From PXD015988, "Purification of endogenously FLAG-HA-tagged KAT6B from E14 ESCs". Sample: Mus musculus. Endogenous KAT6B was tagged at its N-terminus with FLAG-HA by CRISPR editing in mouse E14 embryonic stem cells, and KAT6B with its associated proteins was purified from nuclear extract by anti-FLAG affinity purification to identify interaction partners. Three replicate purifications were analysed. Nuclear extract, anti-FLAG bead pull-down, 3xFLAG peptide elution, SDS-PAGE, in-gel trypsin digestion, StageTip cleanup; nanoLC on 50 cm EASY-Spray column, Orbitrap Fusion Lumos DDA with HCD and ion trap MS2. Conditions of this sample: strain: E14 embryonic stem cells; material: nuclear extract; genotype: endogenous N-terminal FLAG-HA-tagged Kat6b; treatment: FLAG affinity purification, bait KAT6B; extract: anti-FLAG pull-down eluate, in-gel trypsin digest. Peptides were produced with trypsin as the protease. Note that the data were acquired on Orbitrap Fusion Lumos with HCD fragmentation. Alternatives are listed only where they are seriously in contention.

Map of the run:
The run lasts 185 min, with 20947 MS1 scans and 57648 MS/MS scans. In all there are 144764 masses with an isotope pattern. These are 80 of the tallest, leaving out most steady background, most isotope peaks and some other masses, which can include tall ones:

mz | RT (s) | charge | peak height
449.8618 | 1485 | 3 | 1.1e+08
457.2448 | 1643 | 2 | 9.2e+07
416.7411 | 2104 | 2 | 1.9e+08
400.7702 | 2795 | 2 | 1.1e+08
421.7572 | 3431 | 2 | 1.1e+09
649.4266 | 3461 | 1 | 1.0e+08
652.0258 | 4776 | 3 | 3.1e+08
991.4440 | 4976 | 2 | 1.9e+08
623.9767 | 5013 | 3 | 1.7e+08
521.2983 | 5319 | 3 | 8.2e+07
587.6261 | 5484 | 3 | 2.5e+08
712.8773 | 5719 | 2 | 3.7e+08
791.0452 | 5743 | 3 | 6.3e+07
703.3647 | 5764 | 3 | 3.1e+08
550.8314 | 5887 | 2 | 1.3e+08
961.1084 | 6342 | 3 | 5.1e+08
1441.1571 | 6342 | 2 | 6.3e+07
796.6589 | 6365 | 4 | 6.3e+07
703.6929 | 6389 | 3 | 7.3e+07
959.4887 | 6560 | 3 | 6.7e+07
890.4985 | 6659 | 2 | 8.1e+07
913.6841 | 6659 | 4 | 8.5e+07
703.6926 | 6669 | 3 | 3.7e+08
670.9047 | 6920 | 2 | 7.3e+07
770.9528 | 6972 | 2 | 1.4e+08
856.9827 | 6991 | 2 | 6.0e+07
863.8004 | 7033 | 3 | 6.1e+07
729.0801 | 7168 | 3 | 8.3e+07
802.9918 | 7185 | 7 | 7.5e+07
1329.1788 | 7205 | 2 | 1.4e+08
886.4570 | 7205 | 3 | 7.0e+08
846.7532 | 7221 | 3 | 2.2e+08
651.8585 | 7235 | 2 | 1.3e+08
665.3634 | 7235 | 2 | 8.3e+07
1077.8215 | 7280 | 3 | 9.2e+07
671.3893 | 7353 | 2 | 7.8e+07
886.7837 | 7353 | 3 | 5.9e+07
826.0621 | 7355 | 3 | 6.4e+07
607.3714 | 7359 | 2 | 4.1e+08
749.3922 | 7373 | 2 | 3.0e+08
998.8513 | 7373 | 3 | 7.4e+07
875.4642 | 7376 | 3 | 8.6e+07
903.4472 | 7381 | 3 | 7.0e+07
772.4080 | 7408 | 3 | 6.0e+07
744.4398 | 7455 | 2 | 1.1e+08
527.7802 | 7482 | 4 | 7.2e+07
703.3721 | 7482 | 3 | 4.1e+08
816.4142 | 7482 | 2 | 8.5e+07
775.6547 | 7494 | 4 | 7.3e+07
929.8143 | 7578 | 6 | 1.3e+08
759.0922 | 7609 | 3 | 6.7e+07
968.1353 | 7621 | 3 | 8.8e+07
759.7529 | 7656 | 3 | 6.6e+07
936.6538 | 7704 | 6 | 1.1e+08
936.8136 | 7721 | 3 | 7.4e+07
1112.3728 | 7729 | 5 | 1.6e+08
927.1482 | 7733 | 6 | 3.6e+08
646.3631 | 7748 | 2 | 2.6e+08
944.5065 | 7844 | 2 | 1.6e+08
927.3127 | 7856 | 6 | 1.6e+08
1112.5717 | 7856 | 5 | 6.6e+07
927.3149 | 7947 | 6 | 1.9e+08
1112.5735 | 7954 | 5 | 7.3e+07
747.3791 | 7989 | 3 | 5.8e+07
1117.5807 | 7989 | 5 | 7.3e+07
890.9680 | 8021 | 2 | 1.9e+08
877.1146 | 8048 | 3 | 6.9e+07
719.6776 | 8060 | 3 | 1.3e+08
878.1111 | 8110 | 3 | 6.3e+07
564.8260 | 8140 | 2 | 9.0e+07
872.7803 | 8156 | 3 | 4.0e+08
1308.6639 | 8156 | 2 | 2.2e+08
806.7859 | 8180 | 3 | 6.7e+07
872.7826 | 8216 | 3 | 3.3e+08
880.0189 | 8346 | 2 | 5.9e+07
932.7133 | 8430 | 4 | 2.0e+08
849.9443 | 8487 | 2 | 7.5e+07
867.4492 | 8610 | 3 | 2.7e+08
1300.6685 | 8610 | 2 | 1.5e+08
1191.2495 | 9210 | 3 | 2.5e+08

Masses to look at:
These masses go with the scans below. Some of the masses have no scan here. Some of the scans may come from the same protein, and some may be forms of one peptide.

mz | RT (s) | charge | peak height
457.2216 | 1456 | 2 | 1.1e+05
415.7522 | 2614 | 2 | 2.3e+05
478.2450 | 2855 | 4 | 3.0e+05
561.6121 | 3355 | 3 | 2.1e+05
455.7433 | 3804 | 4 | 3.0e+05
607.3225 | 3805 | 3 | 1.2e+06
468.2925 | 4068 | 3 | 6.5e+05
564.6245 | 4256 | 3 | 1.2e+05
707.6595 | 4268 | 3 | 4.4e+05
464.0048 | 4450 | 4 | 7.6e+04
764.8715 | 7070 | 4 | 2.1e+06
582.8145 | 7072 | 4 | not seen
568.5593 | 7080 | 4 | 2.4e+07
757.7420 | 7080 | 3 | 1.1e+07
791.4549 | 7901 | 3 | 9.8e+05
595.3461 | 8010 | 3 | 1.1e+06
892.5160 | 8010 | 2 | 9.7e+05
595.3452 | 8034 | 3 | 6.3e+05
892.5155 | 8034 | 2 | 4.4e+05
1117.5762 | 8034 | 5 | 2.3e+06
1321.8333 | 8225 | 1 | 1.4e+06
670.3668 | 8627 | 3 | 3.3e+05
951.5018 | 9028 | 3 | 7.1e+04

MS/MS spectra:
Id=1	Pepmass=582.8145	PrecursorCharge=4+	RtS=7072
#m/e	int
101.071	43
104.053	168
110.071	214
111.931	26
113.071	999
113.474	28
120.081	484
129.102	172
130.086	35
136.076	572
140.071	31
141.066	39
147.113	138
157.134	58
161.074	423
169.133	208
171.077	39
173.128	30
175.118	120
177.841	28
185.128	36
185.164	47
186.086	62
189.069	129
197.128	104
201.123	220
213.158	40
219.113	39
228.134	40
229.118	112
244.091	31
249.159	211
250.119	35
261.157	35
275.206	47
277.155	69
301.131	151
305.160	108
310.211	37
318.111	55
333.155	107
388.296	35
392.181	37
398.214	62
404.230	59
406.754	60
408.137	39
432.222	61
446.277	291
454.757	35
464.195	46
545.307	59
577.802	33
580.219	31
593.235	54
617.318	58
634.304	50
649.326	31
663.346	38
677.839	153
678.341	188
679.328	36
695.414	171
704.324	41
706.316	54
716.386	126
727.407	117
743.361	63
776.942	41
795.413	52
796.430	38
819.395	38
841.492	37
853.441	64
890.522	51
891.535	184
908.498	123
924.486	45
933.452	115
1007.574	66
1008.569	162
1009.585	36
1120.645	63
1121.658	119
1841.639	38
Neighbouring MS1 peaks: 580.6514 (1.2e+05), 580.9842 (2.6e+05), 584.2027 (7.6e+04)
Peaks accounted for: y1 = 147.113, y3 = 398.214, y6 = 695.414, y8 = 891.535, y8++ = 446.277, b2 = 301.131, b3 = 464.195, b4 = 593.235, b5 = 706.316, b6 = 819.395, b7 = 933.452, y1-H2O = 129.102, y1-NH3 = 130.086, int(LPV) = 310.211, int(YID) = 392.181, imm(H) = 110.071, imm(Y) = 136.076
Possible peptides:
1) YHYELLNYIDLPVLAIH[+57.0215]GK	0.60
From: ATP-dependent RNA helicase DDX18 (Ddx18, Q8K363), if the peptide is right

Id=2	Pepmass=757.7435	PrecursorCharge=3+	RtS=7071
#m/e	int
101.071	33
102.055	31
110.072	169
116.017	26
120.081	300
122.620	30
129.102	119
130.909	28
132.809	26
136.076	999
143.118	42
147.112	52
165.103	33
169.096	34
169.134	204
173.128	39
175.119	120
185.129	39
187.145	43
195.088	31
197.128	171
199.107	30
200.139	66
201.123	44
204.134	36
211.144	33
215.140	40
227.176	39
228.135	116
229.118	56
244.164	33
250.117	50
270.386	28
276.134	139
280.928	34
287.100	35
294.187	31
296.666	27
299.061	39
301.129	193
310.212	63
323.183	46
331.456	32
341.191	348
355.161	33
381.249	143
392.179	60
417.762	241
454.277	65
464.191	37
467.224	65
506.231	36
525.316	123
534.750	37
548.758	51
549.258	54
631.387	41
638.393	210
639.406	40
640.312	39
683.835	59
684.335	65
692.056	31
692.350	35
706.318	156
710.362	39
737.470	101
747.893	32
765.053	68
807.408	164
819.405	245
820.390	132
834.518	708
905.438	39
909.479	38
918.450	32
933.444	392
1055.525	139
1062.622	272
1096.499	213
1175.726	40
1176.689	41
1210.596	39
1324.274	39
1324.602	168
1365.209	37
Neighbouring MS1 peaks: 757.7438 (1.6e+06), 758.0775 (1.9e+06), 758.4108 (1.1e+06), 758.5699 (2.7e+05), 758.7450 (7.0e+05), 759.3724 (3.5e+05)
Peaks accounted for: y1 = 147.112, y2 = 204.134, y3 = 341.191, y4 = 454.277, y5 = 525.316, y6 = 638.393, y7 = 737.470, y8 = 834.518, y8++ = 417.762, y10 = 1062.622, y11 = 1175.726, b2 = 301.129, b3 = 464.191, b5 = 706.318, b6 = 819.405, b7 = 933.444, b7++ = 467.224, b8 = 1096.499, b8++ = 548.758, b10 = 1324.602, b15++ = 909.479, y1-H2O = 129.102, y3-H2O = 323.183, b11-H2O++ = 710.362, int(PV-CO) = 169.134, int(LA) = 185.129, int(HG) = 195.088, int(PV) = 197.128, int(LN-CO) = 200.139, int(ID-CO) = 201.123, int(LP) = 211.144, int(LL) = 227.176, int(LN) = 228.135, int(ID) = 229.118, int(LPV) = 310.212, int(PVLA) = 381.249, int(YID) = 392.179, int(PVLAIH) = 631.387, imm(E) = 102.055, imm(H) = 110.072, imm(Y) = 136.076, b8++ isotope = 549.258
Possible peptides:
1) YHYELLNYIDLPVLAIHGK	0.99
From: ATP-dependent RNA helicase DDX18 (Ddx18, Q8K363)

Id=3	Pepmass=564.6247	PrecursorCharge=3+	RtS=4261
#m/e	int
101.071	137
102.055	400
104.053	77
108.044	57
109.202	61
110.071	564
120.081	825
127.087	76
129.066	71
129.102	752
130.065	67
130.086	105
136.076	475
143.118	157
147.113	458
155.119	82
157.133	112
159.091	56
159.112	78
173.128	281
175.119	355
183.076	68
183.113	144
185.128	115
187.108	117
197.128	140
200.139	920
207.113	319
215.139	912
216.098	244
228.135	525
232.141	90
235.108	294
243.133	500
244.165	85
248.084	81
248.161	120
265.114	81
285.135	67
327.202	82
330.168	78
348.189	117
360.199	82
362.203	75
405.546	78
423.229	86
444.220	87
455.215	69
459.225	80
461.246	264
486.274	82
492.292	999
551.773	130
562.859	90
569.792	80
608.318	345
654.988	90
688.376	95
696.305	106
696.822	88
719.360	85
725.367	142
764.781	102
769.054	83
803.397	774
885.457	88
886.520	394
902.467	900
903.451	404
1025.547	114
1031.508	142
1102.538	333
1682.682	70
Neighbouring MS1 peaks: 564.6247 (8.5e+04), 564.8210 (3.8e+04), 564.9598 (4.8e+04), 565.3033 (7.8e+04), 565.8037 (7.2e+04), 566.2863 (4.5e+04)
Peaks accounted for: y1 = 175.119, y7 = 903.451, y8 = 1031.508, y9 = 1102.538, y9++ = 551.773, y10++ = 608.318, y12++ = 725.367, b2 = 243.133, b3 = 330.168, b4-H2O = 459.225, a2 = 215.139, int(SFL) = 348.189, imm(Q) = 101.071, imm(E) = 102.055, imm(F) = 120.081
Possible peptides:
1) LESFLAQDQDLKER	0.99
From: Probable ATP-dependent RNA helicase DDX10 (Ddx10, Q80Y44)
Likely also present: NLVDNITGQR/2 at m/z 565.30, with b2 = 228.135, b3 = 327.202, y3 = 360.199, y4 = 461.246, y6 = 688.376, y7 = 803.397, y8 = 902.467

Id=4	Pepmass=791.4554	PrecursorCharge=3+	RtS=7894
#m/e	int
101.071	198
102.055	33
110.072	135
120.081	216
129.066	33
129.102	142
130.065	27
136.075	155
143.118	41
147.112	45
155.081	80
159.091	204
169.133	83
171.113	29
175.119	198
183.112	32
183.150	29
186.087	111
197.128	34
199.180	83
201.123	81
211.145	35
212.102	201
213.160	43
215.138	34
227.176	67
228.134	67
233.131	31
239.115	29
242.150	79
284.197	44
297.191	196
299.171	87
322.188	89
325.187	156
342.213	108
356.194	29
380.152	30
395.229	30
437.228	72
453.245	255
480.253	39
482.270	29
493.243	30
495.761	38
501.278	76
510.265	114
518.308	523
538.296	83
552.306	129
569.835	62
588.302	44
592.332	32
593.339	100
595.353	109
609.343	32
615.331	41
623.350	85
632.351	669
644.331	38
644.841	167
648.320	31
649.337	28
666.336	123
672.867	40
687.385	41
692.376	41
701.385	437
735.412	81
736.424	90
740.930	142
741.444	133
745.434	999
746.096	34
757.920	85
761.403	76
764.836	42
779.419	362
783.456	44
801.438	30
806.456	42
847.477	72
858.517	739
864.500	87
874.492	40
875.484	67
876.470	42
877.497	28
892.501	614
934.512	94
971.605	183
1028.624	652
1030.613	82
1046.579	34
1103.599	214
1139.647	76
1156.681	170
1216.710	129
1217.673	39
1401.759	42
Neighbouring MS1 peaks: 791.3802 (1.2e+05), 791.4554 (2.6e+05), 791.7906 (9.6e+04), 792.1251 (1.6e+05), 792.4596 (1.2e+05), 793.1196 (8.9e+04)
Peaks accounted for: y1 = 175.119, y2 = 322.188, y4 = 518.308, y5 = 632.351, y6 = 745.434, y7 = 858.517, y8 = 971.605, y9 = 1028.624, y10 = 1156.681, y14++ = 740.930, b3 = 437.228, b5 = 666.336, b6 = 779.419, b7 = 892.501, b9 = 1046.579, b10 = 1103.599, b10++ = 552.306, b12++ = 672.867, b13 = 1401.759, b13++ = 701.385, b14++ = 757.920, y4-NH3 = 501.278, y5-NH3 = 615.331, y10-NH3 = 1139.647, b5-H2O = 648.320, b6-H2O = 761.403, b7-H2O = 874.492, b7-NH3 = 875.484, b13-H2O++ = 692.376, int(GL-CO) = 143.118, int(PG) = 155.081, int(PV-CO) = 169.133, int(GL) = 171.113, int(LP-CO) = 183.150, int(QG) = 186.087, int(PV) = 197.128, int(LL-CO) = 199.180, int(LP) = 211.145, int(NP) = 212.102, int(LL) = 227.176, int(LN) = 228.134, int(HT) = 239.115, int(QL) = 242.150, int(GLI) = 284.197, int(GLQ) = 299.171, int(LNP) = 325.187, int(GGLQ) = 356.194, int(PGGLQ) = 453.245, int(HTQL) = 480.253, int(PGGLQG) = 510.265, imm(Q) = 101.071, imm(H) = 110.072, imm(F) = 120.081, imm(W) = 159.091
Possible peptides:
1) IWHTQLLPGGLQGLILNPVFR	0.99
From: General transcription factor IIH subunit 4 (Gtf2h4, O70422)

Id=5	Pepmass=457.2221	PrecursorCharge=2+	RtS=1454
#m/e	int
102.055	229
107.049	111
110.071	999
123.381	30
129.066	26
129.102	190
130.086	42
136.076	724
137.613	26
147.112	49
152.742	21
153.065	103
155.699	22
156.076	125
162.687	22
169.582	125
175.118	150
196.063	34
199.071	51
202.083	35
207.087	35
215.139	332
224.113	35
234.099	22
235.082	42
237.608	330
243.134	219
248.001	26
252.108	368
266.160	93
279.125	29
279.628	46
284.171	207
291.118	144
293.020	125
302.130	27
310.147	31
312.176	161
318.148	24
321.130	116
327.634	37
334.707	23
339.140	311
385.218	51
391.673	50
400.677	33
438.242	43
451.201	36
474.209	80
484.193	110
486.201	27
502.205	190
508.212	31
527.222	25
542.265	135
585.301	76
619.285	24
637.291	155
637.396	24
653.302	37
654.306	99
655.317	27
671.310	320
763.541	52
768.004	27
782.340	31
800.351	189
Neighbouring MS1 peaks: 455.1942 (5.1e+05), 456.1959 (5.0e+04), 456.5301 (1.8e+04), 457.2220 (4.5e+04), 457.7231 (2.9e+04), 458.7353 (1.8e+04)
Peaks accounted for: y1 = 175.118, y2 = 312.176, y4 = 542.265, y5 = 671.310, y6 = 800.351, y6++ = 400.677, b2 = 243.134, y5-H2O = 653.302, y6-H2O = 782.340, y6-H2O++ = 391.673, a2 = 215.139, imm(E) = 102.055, imm(H) = 110.071
Possible peptides:
1) LEETEHR	0.98
From: Probable ATP-dependent RNA helicase DDX10 (Ddx10, Q80Y44)

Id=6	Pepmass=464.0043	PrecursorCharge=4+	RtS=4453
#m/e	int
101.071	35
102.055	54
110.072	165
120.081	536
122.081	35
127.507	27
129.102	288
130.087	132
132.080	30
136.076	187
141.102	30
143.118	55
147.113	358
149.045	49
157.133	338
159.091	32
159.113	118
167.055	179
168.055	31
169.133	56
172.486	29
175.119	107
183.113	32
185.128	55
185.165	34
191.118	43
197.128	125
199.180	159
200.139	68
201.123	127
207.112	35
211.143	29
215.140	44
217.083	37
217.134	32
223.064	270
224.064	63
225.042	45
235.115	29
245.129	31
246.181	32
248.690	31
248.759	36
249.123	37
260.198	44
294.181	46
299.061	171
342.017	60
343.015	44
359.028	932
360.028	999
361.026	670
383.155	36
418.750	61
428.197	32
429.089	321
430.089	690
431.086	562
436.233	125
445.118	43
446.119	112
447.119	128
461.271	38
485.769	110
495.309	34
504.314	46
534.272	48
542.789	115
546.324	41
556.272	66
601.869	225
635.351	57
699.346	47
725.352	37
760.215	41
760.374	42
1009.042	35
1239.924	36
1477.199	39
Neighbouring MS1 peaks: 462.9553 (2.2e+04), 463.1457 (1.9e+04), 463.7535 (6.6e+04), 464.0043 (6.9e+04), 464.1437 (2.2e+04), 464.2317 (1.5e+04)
Peaks accounted for: y1 = 147.113, y2 = 260.198, y8++ = 436.233, y9++ = 485.769, y10++ = 542.789, b2 = 197.128, b3 = 294.181, y1-H2O = 129.102, y1-NH3 = 130.087, y10-NH3++ = 534.272, a2 = 169.133, imm(H) = 110.072, imm(F) = 120.081
Possible peptides:
1) VPPFVDLNVSSHDGKLK isolated at M+1	0.90
From: ATP-dependent RNA helicase DDX18 (Ddx18, Q8K363)

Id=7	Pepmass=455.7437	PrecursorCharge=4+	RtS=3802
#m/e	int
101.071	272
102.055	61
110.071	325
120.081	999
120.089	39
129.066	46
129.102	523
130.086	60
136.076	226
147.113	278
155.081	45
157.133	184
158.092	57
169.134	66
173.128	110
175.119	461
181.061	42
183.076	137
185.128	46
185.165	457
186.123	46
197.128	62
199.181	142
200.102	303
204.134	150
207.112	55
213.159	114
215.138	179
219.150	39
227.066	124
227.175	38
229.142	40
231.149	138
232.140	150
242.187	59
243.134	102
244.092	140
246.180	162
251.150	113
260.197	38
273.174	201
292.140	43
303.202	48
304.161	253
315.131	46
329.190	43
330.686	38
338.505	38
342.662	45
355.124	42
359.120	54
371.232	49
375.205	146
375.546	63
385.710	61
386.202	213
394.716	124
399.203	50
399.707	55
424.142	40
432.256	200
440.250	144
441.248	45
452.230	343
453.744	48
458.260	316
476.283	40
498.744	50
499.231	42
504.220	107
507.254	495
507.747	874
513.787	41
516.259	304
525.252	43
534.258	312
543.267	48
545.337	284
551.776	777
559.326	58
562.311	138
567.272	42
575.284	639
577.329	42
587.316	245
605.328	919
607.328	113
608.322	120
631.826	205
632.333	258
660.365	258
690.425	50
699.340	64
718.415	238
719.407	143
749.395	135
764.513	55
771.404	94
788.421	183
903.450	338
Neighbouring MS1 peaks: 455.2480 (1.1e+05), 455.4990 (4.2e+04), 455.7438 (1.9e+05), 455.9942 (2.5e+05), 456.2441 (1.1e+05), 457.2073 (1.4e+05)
Against scan 3, the neutral mass is about 128.09 Da heavier. Shared peaks include scan 3's y1, y7, y9++ and y10++. Shifted by that mass: that scan's b2 to 371.232 (b3 here), b3 to 458.260 (b4 here).
Peaks accounted for: y1 = 175.119, y2 = 304.161, y3 = 432.256, y4 = 545.337, y4++ = 273.174, y5 = 660.365, y5++ = 330.686, y6 = 788.421, y6++ = 394.716, y7 = 903.450, y7++ = 452.230, y8++ = 516.259, y9++ = 551.776, y10++ = 608.322, b2 = 242.187, b3 = 371.232, b4 = 458.260, b5 = 605.328, b6 = 718.415, y1-NH3 = 158.092, y6-NH3 = 771.404, y6-H2O++ = 385.710, y6-NH3++ = 386.202, y8-H2O++ = 507.254, y8-NH3++ = 507.747, y9-NH3++ = 543.267, b4-H2O = 440.250, b5-H2O = 587.316, a5 = 577.329, int(LA-CO) = 157.133, int(LA) = 185.128, int(AQ) = 200.102, int(LE-CO) = 215.138, int(LE) = 243.134, int(QD) = 244.092, int(AQD) = 315.131, int(DQD) = 359.120, imm(Q) = 101.071, imm(E) = 102.055, imm(F) = 120.081
Possible peptides:
1) KLESFLAQDQDLKER	0.99
From: Probable ATP-dependent RNA helicase DDX10 (Ddx10, Q80Y44)

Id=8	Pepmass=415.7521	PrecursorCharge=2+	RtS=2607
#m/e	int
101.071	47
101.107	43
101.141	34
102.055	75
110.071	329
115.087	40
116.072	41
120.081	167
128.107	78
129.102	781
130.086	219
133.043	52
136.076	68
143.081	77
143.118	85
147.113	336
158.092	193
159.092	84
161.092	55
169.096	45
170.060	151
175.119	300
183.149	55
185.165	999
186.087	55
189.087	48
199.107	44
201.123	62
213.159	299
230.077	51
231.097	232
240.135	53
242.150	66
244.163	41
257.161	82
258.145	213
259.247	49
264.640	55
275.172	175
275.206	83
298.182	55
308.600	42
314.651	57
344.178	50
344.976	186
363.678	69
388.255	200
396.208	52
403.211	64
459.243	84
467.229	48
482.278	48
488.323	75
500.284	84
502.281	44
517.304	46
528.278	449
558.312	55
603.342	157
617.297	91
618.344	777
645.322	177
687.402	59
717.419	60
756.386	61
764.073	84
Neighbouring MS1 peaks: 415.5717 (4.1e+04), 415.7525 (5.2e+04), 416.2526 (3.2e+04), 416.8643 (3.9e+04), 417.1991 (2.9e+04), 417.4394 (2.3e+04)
Peaks accounted for: y1 = 147.113, y2 = 275.172, y3 = 388.255, y4 = 517.304, y5 = 618.344, y6 = 717.419, b2 = 213.159, y1-H2O = 129.102, y1-NH3 = 130.086, y2-H2O = 257.161, y2-NH3 = 258.145, a2 = 185.165, imm(Q) = 101.071, imm(K) = 101.107, imm(E) = 102.055
Possible peptides:
1) LVTEIQK	0.99
From: Probable ATP-dependent RNA helicase DDX10 (Ddx10, Q80Y44)

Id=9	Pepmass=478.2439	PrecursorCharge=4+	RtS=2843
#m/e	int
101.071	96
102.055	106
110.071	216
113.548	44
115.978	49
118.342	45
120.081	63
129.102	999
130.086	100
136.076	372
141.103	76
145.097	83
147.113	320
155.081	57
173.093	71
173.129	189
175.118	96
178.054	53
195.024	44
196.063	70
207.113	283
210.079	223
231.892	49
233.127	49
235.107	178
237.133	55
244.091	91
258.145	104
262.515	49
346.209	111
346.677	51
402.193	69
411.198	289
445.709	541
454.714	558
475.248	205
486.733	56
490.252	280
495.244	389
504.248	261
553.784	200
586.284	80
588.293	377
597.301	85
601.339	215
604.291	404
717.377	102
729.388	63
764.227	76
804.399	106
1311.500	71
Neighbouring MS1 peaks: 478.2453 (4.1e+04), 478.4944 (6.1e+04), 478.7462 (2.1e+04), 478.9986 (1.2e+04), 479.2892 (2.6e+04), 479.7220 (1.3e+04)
Peaks accounted for: y1 = 147.113, y3 = 346.209, y4 = 475.248, y5 = 604.291, y6 = 717.377, b6++ = 346.677, b7++ = 411.198, b8++ = 454.714, b9++ = 504.248, b10++ = 553.784, b11++ = 597.301, y1-H2O = 129.102, y1-NH3 = 130.086, y2-NH3 = 258.145, y5-H2O = 586.284, b7-H2O++ = 402.193, b8-H2O++ = 445.709, b9-H2O++ = 495.244, b11-H2O++ = 588.293, imm(Q) = 101.071, imm(E) = 102.055, imm(H) = 110.071
Possible peptides:
1) AREPHTESVVSIEEAQK	0.99
From: Probable ATP-dependent RNA helicase DDX10 (Ddx10, Q80Y44)

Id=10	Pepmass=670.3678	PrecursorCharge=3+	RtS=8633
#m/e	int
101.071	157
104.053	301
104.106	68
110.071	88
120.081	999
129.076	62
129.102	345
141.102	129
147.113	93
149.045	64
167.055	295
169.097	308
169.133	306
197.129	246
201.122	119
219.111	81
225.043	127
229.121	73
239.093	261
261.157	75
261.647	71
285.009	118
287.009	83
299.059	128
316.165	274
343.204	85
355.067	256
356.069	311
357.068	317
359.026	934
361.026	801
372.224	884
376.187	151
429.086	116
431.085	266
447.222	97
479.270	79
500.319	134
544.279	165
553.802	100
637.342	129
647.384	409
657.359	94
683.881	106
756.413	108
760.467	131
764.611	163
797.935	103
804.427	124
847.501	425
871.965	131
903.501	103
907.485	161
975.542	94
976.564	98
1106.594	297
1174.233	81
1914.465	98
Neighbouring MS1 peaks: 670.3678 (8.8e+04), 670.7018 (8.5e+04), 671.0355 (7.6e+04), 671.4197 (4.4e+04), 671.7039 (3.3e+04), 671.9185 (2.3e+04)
Peaks accounted for: y1 = 147.113, y4 = 372.224, y5 = 500.319, y6 = 647.384, y7 = 760.467, y8 = 847.501, y10 = 1106.594, y10++ = 553.802, y12++ = 683.881, y14++ = 797.935, y17+++ = 637.342, b2 = 197.129, b8 = 903.501, y1-H2O = 129.102, y2-NH3 = 201.122, a2 = 169.133, int(PAF) = 316.165, int(FLD) = 376.187, int(AFLD) = 447.222, int(PAFLD) = 544.279, int(PAFLDL) = 657.359, imm(Q) = 101.071, imm(M) = 104.053, imm(F) = 120.081
Possible peptides:
1) VPAFLDLFMQSLFKPGAK	0.99
From: Negative elongation factor D (Nelfcd, Q922L6)

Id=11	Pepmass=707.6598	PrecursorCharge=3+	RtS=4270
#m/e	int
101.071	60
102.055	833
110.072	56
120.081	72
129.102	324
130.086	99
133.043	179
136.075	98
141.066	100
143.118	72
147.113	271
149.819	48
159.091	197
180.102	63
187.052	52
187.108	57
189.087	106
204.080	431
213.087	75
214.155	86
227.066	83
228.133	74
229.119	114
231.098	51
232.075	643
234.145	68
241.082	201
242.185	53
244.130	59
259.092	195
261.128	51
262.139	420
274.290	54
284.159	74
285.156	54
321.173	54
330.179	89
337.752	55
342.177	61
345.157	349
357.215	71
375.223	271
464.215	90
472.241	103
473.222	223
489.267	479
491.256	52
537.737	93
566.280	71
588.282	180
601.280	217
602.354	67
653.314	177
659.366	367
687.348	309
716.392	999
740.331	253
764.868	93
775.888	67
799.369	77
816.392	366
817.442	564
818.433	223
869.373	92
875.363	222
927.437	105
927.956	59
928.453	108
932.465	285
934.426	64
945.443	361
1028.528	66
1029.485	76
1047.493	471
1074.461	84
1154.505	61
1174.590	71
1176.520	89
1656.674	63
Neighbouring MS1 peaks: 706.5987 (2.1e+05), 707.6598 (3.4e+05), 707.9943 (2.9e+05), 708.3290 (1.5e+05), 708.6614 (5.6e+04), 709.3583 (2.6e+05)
Peaks accounted for: y1 = 147.113, y2 = 262.139, y3 = 375.223, y4 = 489.267, y5 = 602.354, y6 = 659.366, y7 = 716.392, y8 = 817.442, y9 = 932.465, y10 = 1047.493, y11 = 1176.520, b2 = 232.075, b3 = 345.157, b5 = 588.282, b6 = 687.348, b7 = 816.392, b8 = 945.443, b8++ = 473.222, b9 = 1074.461, b9++ = 537.737, y1-H2O = 129.102, y1-NH3 = 130.086, y2-H2O = 244.130, y3-H2O = 357.215, y4-NH3 = 472.241, y10-H2O = 1029.485, b7-NH3 = 799.369, b8-H2O = 927.437, b8-H2O++ = 464.215, a1 = 133.043, a2 = 204.080, int(IN) = 228.133, int(VE) = 229.119, int(EE-CO) = 231.098, int(EE-H2O) = 241.082, int(IK) = 242.185, int(EE) = 259.092, int(GIN) = 285.156, int(GGIN) = 342.177, imm(E) = 102.055
Possible peptides:
1) C[+57.0215]AIKDVEEEDDTGGINLDK	0.99
From: Probable ATP-dependent RNA helicase DDX10 (Ddx10, Q80Y44)

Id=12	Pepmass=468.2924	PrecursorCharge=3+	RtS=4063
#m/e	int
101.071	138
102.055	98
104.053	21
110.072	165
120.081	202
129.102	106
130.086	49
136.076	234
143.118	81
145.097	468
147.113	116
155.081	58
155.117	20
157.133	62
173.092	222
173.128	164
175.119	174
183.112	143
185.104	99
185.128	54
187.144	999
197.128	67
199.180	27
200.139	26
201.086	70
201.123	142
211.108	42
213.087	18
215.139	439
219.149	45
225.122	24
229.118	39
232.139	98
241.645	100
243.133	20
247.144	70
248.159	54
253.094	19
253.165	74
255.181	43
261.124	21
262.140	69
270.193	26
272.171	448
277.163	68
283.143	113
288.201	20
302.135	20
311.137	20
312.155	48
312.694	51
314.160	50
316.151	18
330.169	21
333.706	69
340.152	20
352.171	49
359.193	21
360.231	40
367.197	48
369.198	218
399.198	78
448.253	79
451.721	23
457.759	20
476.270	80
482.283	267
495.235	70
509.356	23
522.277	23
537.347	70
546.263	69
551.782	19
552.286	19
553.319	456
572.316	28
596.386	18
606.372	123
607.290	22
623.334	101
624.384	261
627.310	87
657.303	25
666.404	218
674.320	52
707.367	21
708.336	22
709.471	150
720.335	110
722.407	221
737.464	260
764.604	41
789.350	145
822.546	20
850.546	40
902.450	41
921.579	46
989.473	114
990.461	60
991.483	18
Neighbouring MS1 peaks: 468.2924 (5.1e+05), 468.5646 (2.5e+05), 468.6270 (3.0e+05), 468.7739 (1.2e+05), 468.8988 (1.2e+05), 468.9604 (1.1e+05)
Peaks accounted for: y1 = 175.119, y2 = 232.139, y3 = 369.198, y3++ = 185.104, y4 = 482.283, y4++ = 241.645, y5 = 553.319, y5++ = 277.163, y6 = 666.404, y6++ = 333.706, b2 = 270.193, b5 = 537.347, b6 = 624.384, b6++ = 312.694, b7 = 737.464, b8 = 850.546, b9 = 921.579, y3-NH3 = 352.171, b2-NH3 = 253.165, b6-H2O = 606.372, b7-H2O++ = 360.231, a5 = 509.356, a6 = 596.386, a7 = 709.471, imm(H) = 110.072
Possible peptides:
1) LRPGISILALHGR	0.99
From: Probable ATP-dependent RNA helicase DDX10 (Ddx10, Q80Y44)
Likely also present: TAELSLDQFHDK/3 at m/z 468.56, with y1 = 147.113, b2 = 173.092, y2 = 262.140, b3 = 302.135, y3 = 399.198, y4 = 546.263, y5 = 674.320, y6 = 789.350

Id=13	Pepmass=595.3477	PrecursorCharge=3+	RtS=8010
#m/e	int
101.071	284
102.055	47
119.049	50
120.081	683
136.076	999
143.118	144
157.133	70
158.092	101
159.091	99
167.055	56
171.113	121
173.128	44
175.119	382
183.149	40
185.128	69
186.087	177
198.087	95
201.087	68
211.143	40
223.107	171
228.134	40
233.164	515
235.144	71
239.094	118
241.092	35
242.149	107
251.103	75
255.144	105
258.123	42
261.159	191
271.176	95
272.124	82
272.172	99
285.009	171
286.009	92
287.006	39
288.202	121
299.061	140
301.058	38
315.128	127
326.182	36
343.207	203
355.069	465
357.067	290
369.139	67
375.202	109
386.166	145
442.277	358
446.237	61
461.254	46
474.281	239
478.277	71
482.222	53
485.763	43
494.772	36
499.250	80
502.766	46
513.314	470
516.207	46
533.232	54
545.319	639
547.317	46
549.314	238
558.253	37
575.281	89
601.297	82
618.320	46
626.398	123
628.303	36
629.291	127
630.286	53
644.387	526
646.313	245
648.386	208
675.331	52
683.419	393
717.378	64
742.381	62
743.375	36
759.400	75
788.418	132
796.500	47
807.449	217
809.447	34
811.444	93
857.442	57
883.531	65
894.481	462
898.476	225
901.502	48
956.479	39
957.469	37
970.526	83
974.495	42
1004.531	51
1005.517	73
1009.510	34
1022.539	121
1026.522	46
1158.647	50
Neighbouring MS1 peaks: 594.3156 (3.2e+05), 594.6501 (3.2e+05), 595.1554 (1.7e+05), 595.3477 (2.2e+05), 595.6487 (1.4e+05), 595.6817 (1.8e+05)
Peaks accounted for: y1 = 175.119, y2 = 272.172, y3 = 343.207, y4 = 442.277, y5 = 513.314, y6 = 626.398, y7 = 683.419, y8 = 796.500, y9 = 883.531, b2 = 211.143, b6 = 717.378, b7 = 788.418, b8 = 901.502, b11 = 1158.647, y1-NH3 = 158.092, y2-NH3 = 255.144, y3-NH3 = 326.182, b9-H2O = 970.526, a2 = 183.149, int(GLA) = 242.149, int(PITEYA) = 675.331, imm(E) = 102.055, imm(Y) = 136.076
Possible peptides:
1) LPITEYALSLGLAVAPR	0.99
From: Probable ATP-dependent RNA helicase DDX10 (Ddx10, Q80Y44)
Likely also present: FLNAEALQSYVAWLR/3 at m/z 594.31, with b2 = 261.159, y2 = 288.202, b3 = 375.202, b4 = 446.237, y3 = 474.281, y4 = 545.319, b5 = 575.281, y5 = 644.387, b7 = 759.400, y6 = 807.449, y7 = 894.481, b9 = 974.495, y8 = 1022.539

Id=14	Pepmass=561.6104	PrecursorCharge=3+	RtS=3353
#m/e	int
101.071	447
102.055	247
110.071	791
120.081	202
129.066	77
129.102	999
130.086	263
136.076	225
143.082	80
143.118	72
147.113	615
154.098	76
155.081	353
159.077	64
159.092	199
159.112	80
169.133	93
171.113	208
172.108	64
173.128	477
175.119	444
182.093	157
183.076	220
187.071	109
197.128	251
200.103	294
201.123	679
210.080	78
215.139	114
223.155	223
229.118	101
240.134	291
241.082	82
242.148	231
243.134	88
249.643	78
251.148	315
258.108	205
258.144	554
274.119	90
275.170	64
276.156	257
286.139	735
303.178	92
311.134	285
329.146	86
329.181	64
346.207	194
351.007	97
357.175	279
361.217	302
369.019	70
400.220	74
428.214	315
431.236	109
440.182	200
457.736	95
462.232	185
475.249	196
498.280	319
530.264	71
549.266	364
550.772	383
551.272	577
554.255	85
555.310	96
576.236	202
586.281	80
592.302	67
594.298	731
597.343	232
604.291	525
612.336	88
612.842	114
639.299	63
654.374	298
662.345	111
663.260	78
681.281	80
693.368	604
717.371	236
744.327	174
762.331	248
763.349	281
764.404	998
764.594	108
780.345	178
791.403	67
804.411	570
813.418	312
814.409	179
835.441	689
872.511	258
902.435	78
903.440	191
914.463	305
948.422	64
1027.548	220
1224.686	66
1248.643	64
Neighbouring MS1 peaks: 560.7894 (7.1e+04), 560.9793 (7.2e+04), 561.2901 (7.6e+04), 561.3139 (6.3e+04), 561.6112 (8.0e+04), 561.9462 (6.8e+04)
Compared with scan 9, the neutral mass is about 227.14 Da lighter. Shared peaks include that scan's y1, y3, y4, y5 and y6.
Peaks accounted for: y1 = 147.113, y2 = 275.170, y3 = 346.207, y4 = 475.249, y5 = 604.291, y6 = 717.371, y7 = 804.411, b6 = 681.281, b7 = 780.345, y1-H2O = 129.102, y1-NH3 = 130.086, y2-NH3 = 258.144, y3-NH3 = 329.181, y5-H2O = 586.281, b5-H2O = 576.236, b7-H2O = 762.331, a1 = 102.055, int(EAQ-H2O) = 311.134, int(EAQ) = 329.146, imm(Q) = 101.071, imm(H) = 110.071
Possible peptides:
1) EPHTESVVSIEEAQK	0.99
From: Probable ATP-dependent RNA helicase DDX10 (Ddx10, Q80Y44)
Likely also present: KELSPVLTSEVHSVR/3 at m/z 560.98, with y1 = 175.119, y3 = 361.217, y4 = 498.280, b5 = 555.310, y5 = 597.343, y7 = 813.418, y8 = 914.463, y9 = 1027.548

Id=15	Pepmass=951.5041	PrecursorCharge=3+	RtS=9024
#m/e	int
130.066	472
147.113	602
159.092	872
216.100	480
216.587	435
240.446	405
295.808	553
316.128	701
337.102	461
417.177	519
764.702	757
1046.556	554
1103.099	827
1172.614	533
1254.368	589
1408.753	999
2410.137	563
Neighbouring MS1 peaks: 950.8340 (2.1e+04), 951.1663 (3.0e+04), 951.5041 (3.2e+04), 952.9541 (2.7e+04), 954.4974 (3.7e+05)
Peaks accounted for: y1 = 147.113, y12 = 1408.753, y20++ = 1103.099, b2 = 316.128, b3 = 417.177, imm(W) = 159.092
Possible peptides:
1) WETVEPLDTGLSLAEDEELVLHLLK isolated at M+3	0.60
From: Probable ATP-dependent RNA helicase DDX10 (Ddx10, Q80Y44), if the peptide is right

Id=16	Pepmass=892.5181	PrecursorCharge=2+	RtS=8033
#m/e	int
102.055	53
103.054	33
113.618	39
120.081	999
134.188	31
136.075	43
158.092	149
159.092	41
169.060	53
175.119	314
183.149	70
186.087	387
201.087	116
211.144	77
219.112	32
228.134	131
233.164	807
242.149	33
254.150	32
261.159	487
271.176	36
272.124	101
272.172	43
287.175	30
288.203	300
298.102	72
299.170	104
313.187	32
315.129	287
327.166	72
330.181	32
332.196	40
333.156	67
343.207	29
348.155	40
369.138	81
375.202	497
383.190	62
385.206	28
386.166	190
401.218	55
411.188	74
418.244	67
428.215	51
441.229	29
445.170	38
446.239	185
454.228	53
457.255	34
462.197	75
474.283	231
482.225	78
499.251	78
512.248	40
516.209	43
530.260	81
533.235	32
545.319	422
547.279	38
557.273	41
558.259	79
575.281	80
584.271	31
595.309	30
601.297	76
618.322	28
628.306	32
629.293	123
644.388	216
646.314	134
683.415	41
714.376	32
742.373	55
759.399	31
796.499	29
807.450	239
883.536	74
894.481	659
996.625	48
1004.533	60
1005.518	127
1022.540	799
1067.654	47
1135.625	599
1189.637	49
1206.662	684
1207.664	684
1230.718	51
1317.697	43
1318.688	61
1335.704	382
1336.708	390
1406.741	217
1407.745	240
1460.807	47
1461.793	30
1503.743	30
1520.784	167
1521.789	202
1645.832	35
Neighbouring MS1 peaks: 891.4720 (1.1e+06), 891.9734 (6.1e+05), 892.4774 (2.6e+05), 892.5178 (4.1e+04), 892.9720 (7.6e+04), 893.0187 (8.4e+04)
Same neutral mass as scan 13, at another charge and at about the same time. Shared peaks include scan 13's b2, y1, y2, y3, y7, y8 and y9.
Peaks accounted for: y1 = 175.119, y2 = 272.172, y3 = 343.207, y7 = 683.415, y8 = 796.499, y9 = 883.536, y10 = 996.625, y11 = 1067.654, y12 = 1230.718, y14 = 1460.807, b2 = 211.144, y1-NH3 = 158.092, a2 = 183.149, imm(E) = 102.055, imm(Y) = 136.075
Possible peptides:
1) LPITEYALSLGLAVAPR	0.90
From: Probable ATP-dependent RNA helicase DDX10 (Ddx10, Q80Y44)
Likely also present: FLNAEALQSYVAWLR/2 at m/z 890.97, with b2 = 261.159, y2 = 288.203, b3 = 375.202, b4 = 446.239, y3 = 474.283, y4 = 545.319, b5 = 575.281, y5 = 644.388, b6 = 646.314, b7 = 759.399, y6 = 807.450, y7 = 894.481, y8 = 1022.540, y9 = 1135.625, y10 = 1206.662, y11 = 1335.704, y12 = 1406.741, y13 = 1520.784

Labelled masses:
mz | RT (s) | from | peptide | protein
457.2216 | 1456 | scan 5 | LEETEHR | Ddx10
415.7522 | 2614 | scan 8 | LVTEIQK | Ddx10
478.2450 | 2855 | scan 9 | AREPHTESVVSIEEAQK | Ddx10
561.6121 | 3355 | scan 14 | EPHTESVVSIEEAQK | Ddx10
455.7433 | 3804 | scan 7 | KLESFLAQDQDLKER | Ddx10
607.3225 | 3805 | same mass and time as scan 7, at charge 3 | KLESFLAQDQDLKER | Ddx10
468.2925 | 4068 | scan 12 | LRPGISILALHGR | Ddx10
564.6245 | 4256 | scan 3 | LESFLAQDQDLKER | Ddx10
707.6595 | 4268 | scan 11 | C[+57.0215]AIKDVEEEDDTGGINLDK | Ddx10
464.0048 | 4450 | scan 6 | VPPFVDLNVSSHDGKLK isolated at M+1 | Ddx18
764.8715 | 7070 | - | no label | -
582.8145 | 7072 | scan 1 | YHYELLNYIDLPVLAIH[+57.0215]GK (uncertain) | Ddx18, if the peptide is right
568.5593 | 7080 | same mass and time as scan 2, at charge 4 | YHYELLNYIDLPVLAIHGK | Ddx18
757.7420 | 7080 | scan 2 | YHYELLNYIDLPVLAIHGK | Ddx18
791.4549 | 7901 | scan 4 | IWHTQLLPGGLQGLILNPVFR | Gtf2h4
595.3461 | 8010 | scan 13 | LPITEYALSLGLAVAPR | Ddx10
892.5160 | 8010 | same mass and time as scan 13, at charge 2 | LPITEYALSLGLAVAPR | Ddx10
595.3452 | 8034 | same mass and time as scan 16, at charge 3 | LPITEYALSLGLAVAPR | Ddx10
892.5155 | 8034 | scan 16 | LPITEYALSLGLAVAPR | Ddx10
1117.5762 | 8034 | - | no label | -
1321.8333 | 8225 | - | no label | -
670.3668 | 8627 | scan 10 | VPAFLDLFMQSLFKPGAK | Nelfcd
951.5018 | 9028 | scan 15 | WETVEPLDTGLSLAEDEELVLHLLK isolated at M+3 (uncertain) | Ddx10, if the peptide is right

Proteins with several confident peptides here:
- Scans 2 and 6: 2 peptides of ATP-dependent RNA helicase DDX18 (Ddx18, Q8K363). These scans cover residues 430-448 and 607-623 of its 660 residues. Scan 1 may belong here too.
- Scans 3, 5, 7, 8, 9, 11, 12, 13, 14 and 16: 9 peptides of Probable ATP-dependent RNA helicase DDX10 (Ddx10, Q80Y44). These scans cover residues 91-97, 336-348, 454-468, 494-510, 567-573, 599-615 and 709-727 of its 875 residues. Scan 15 may belong here too.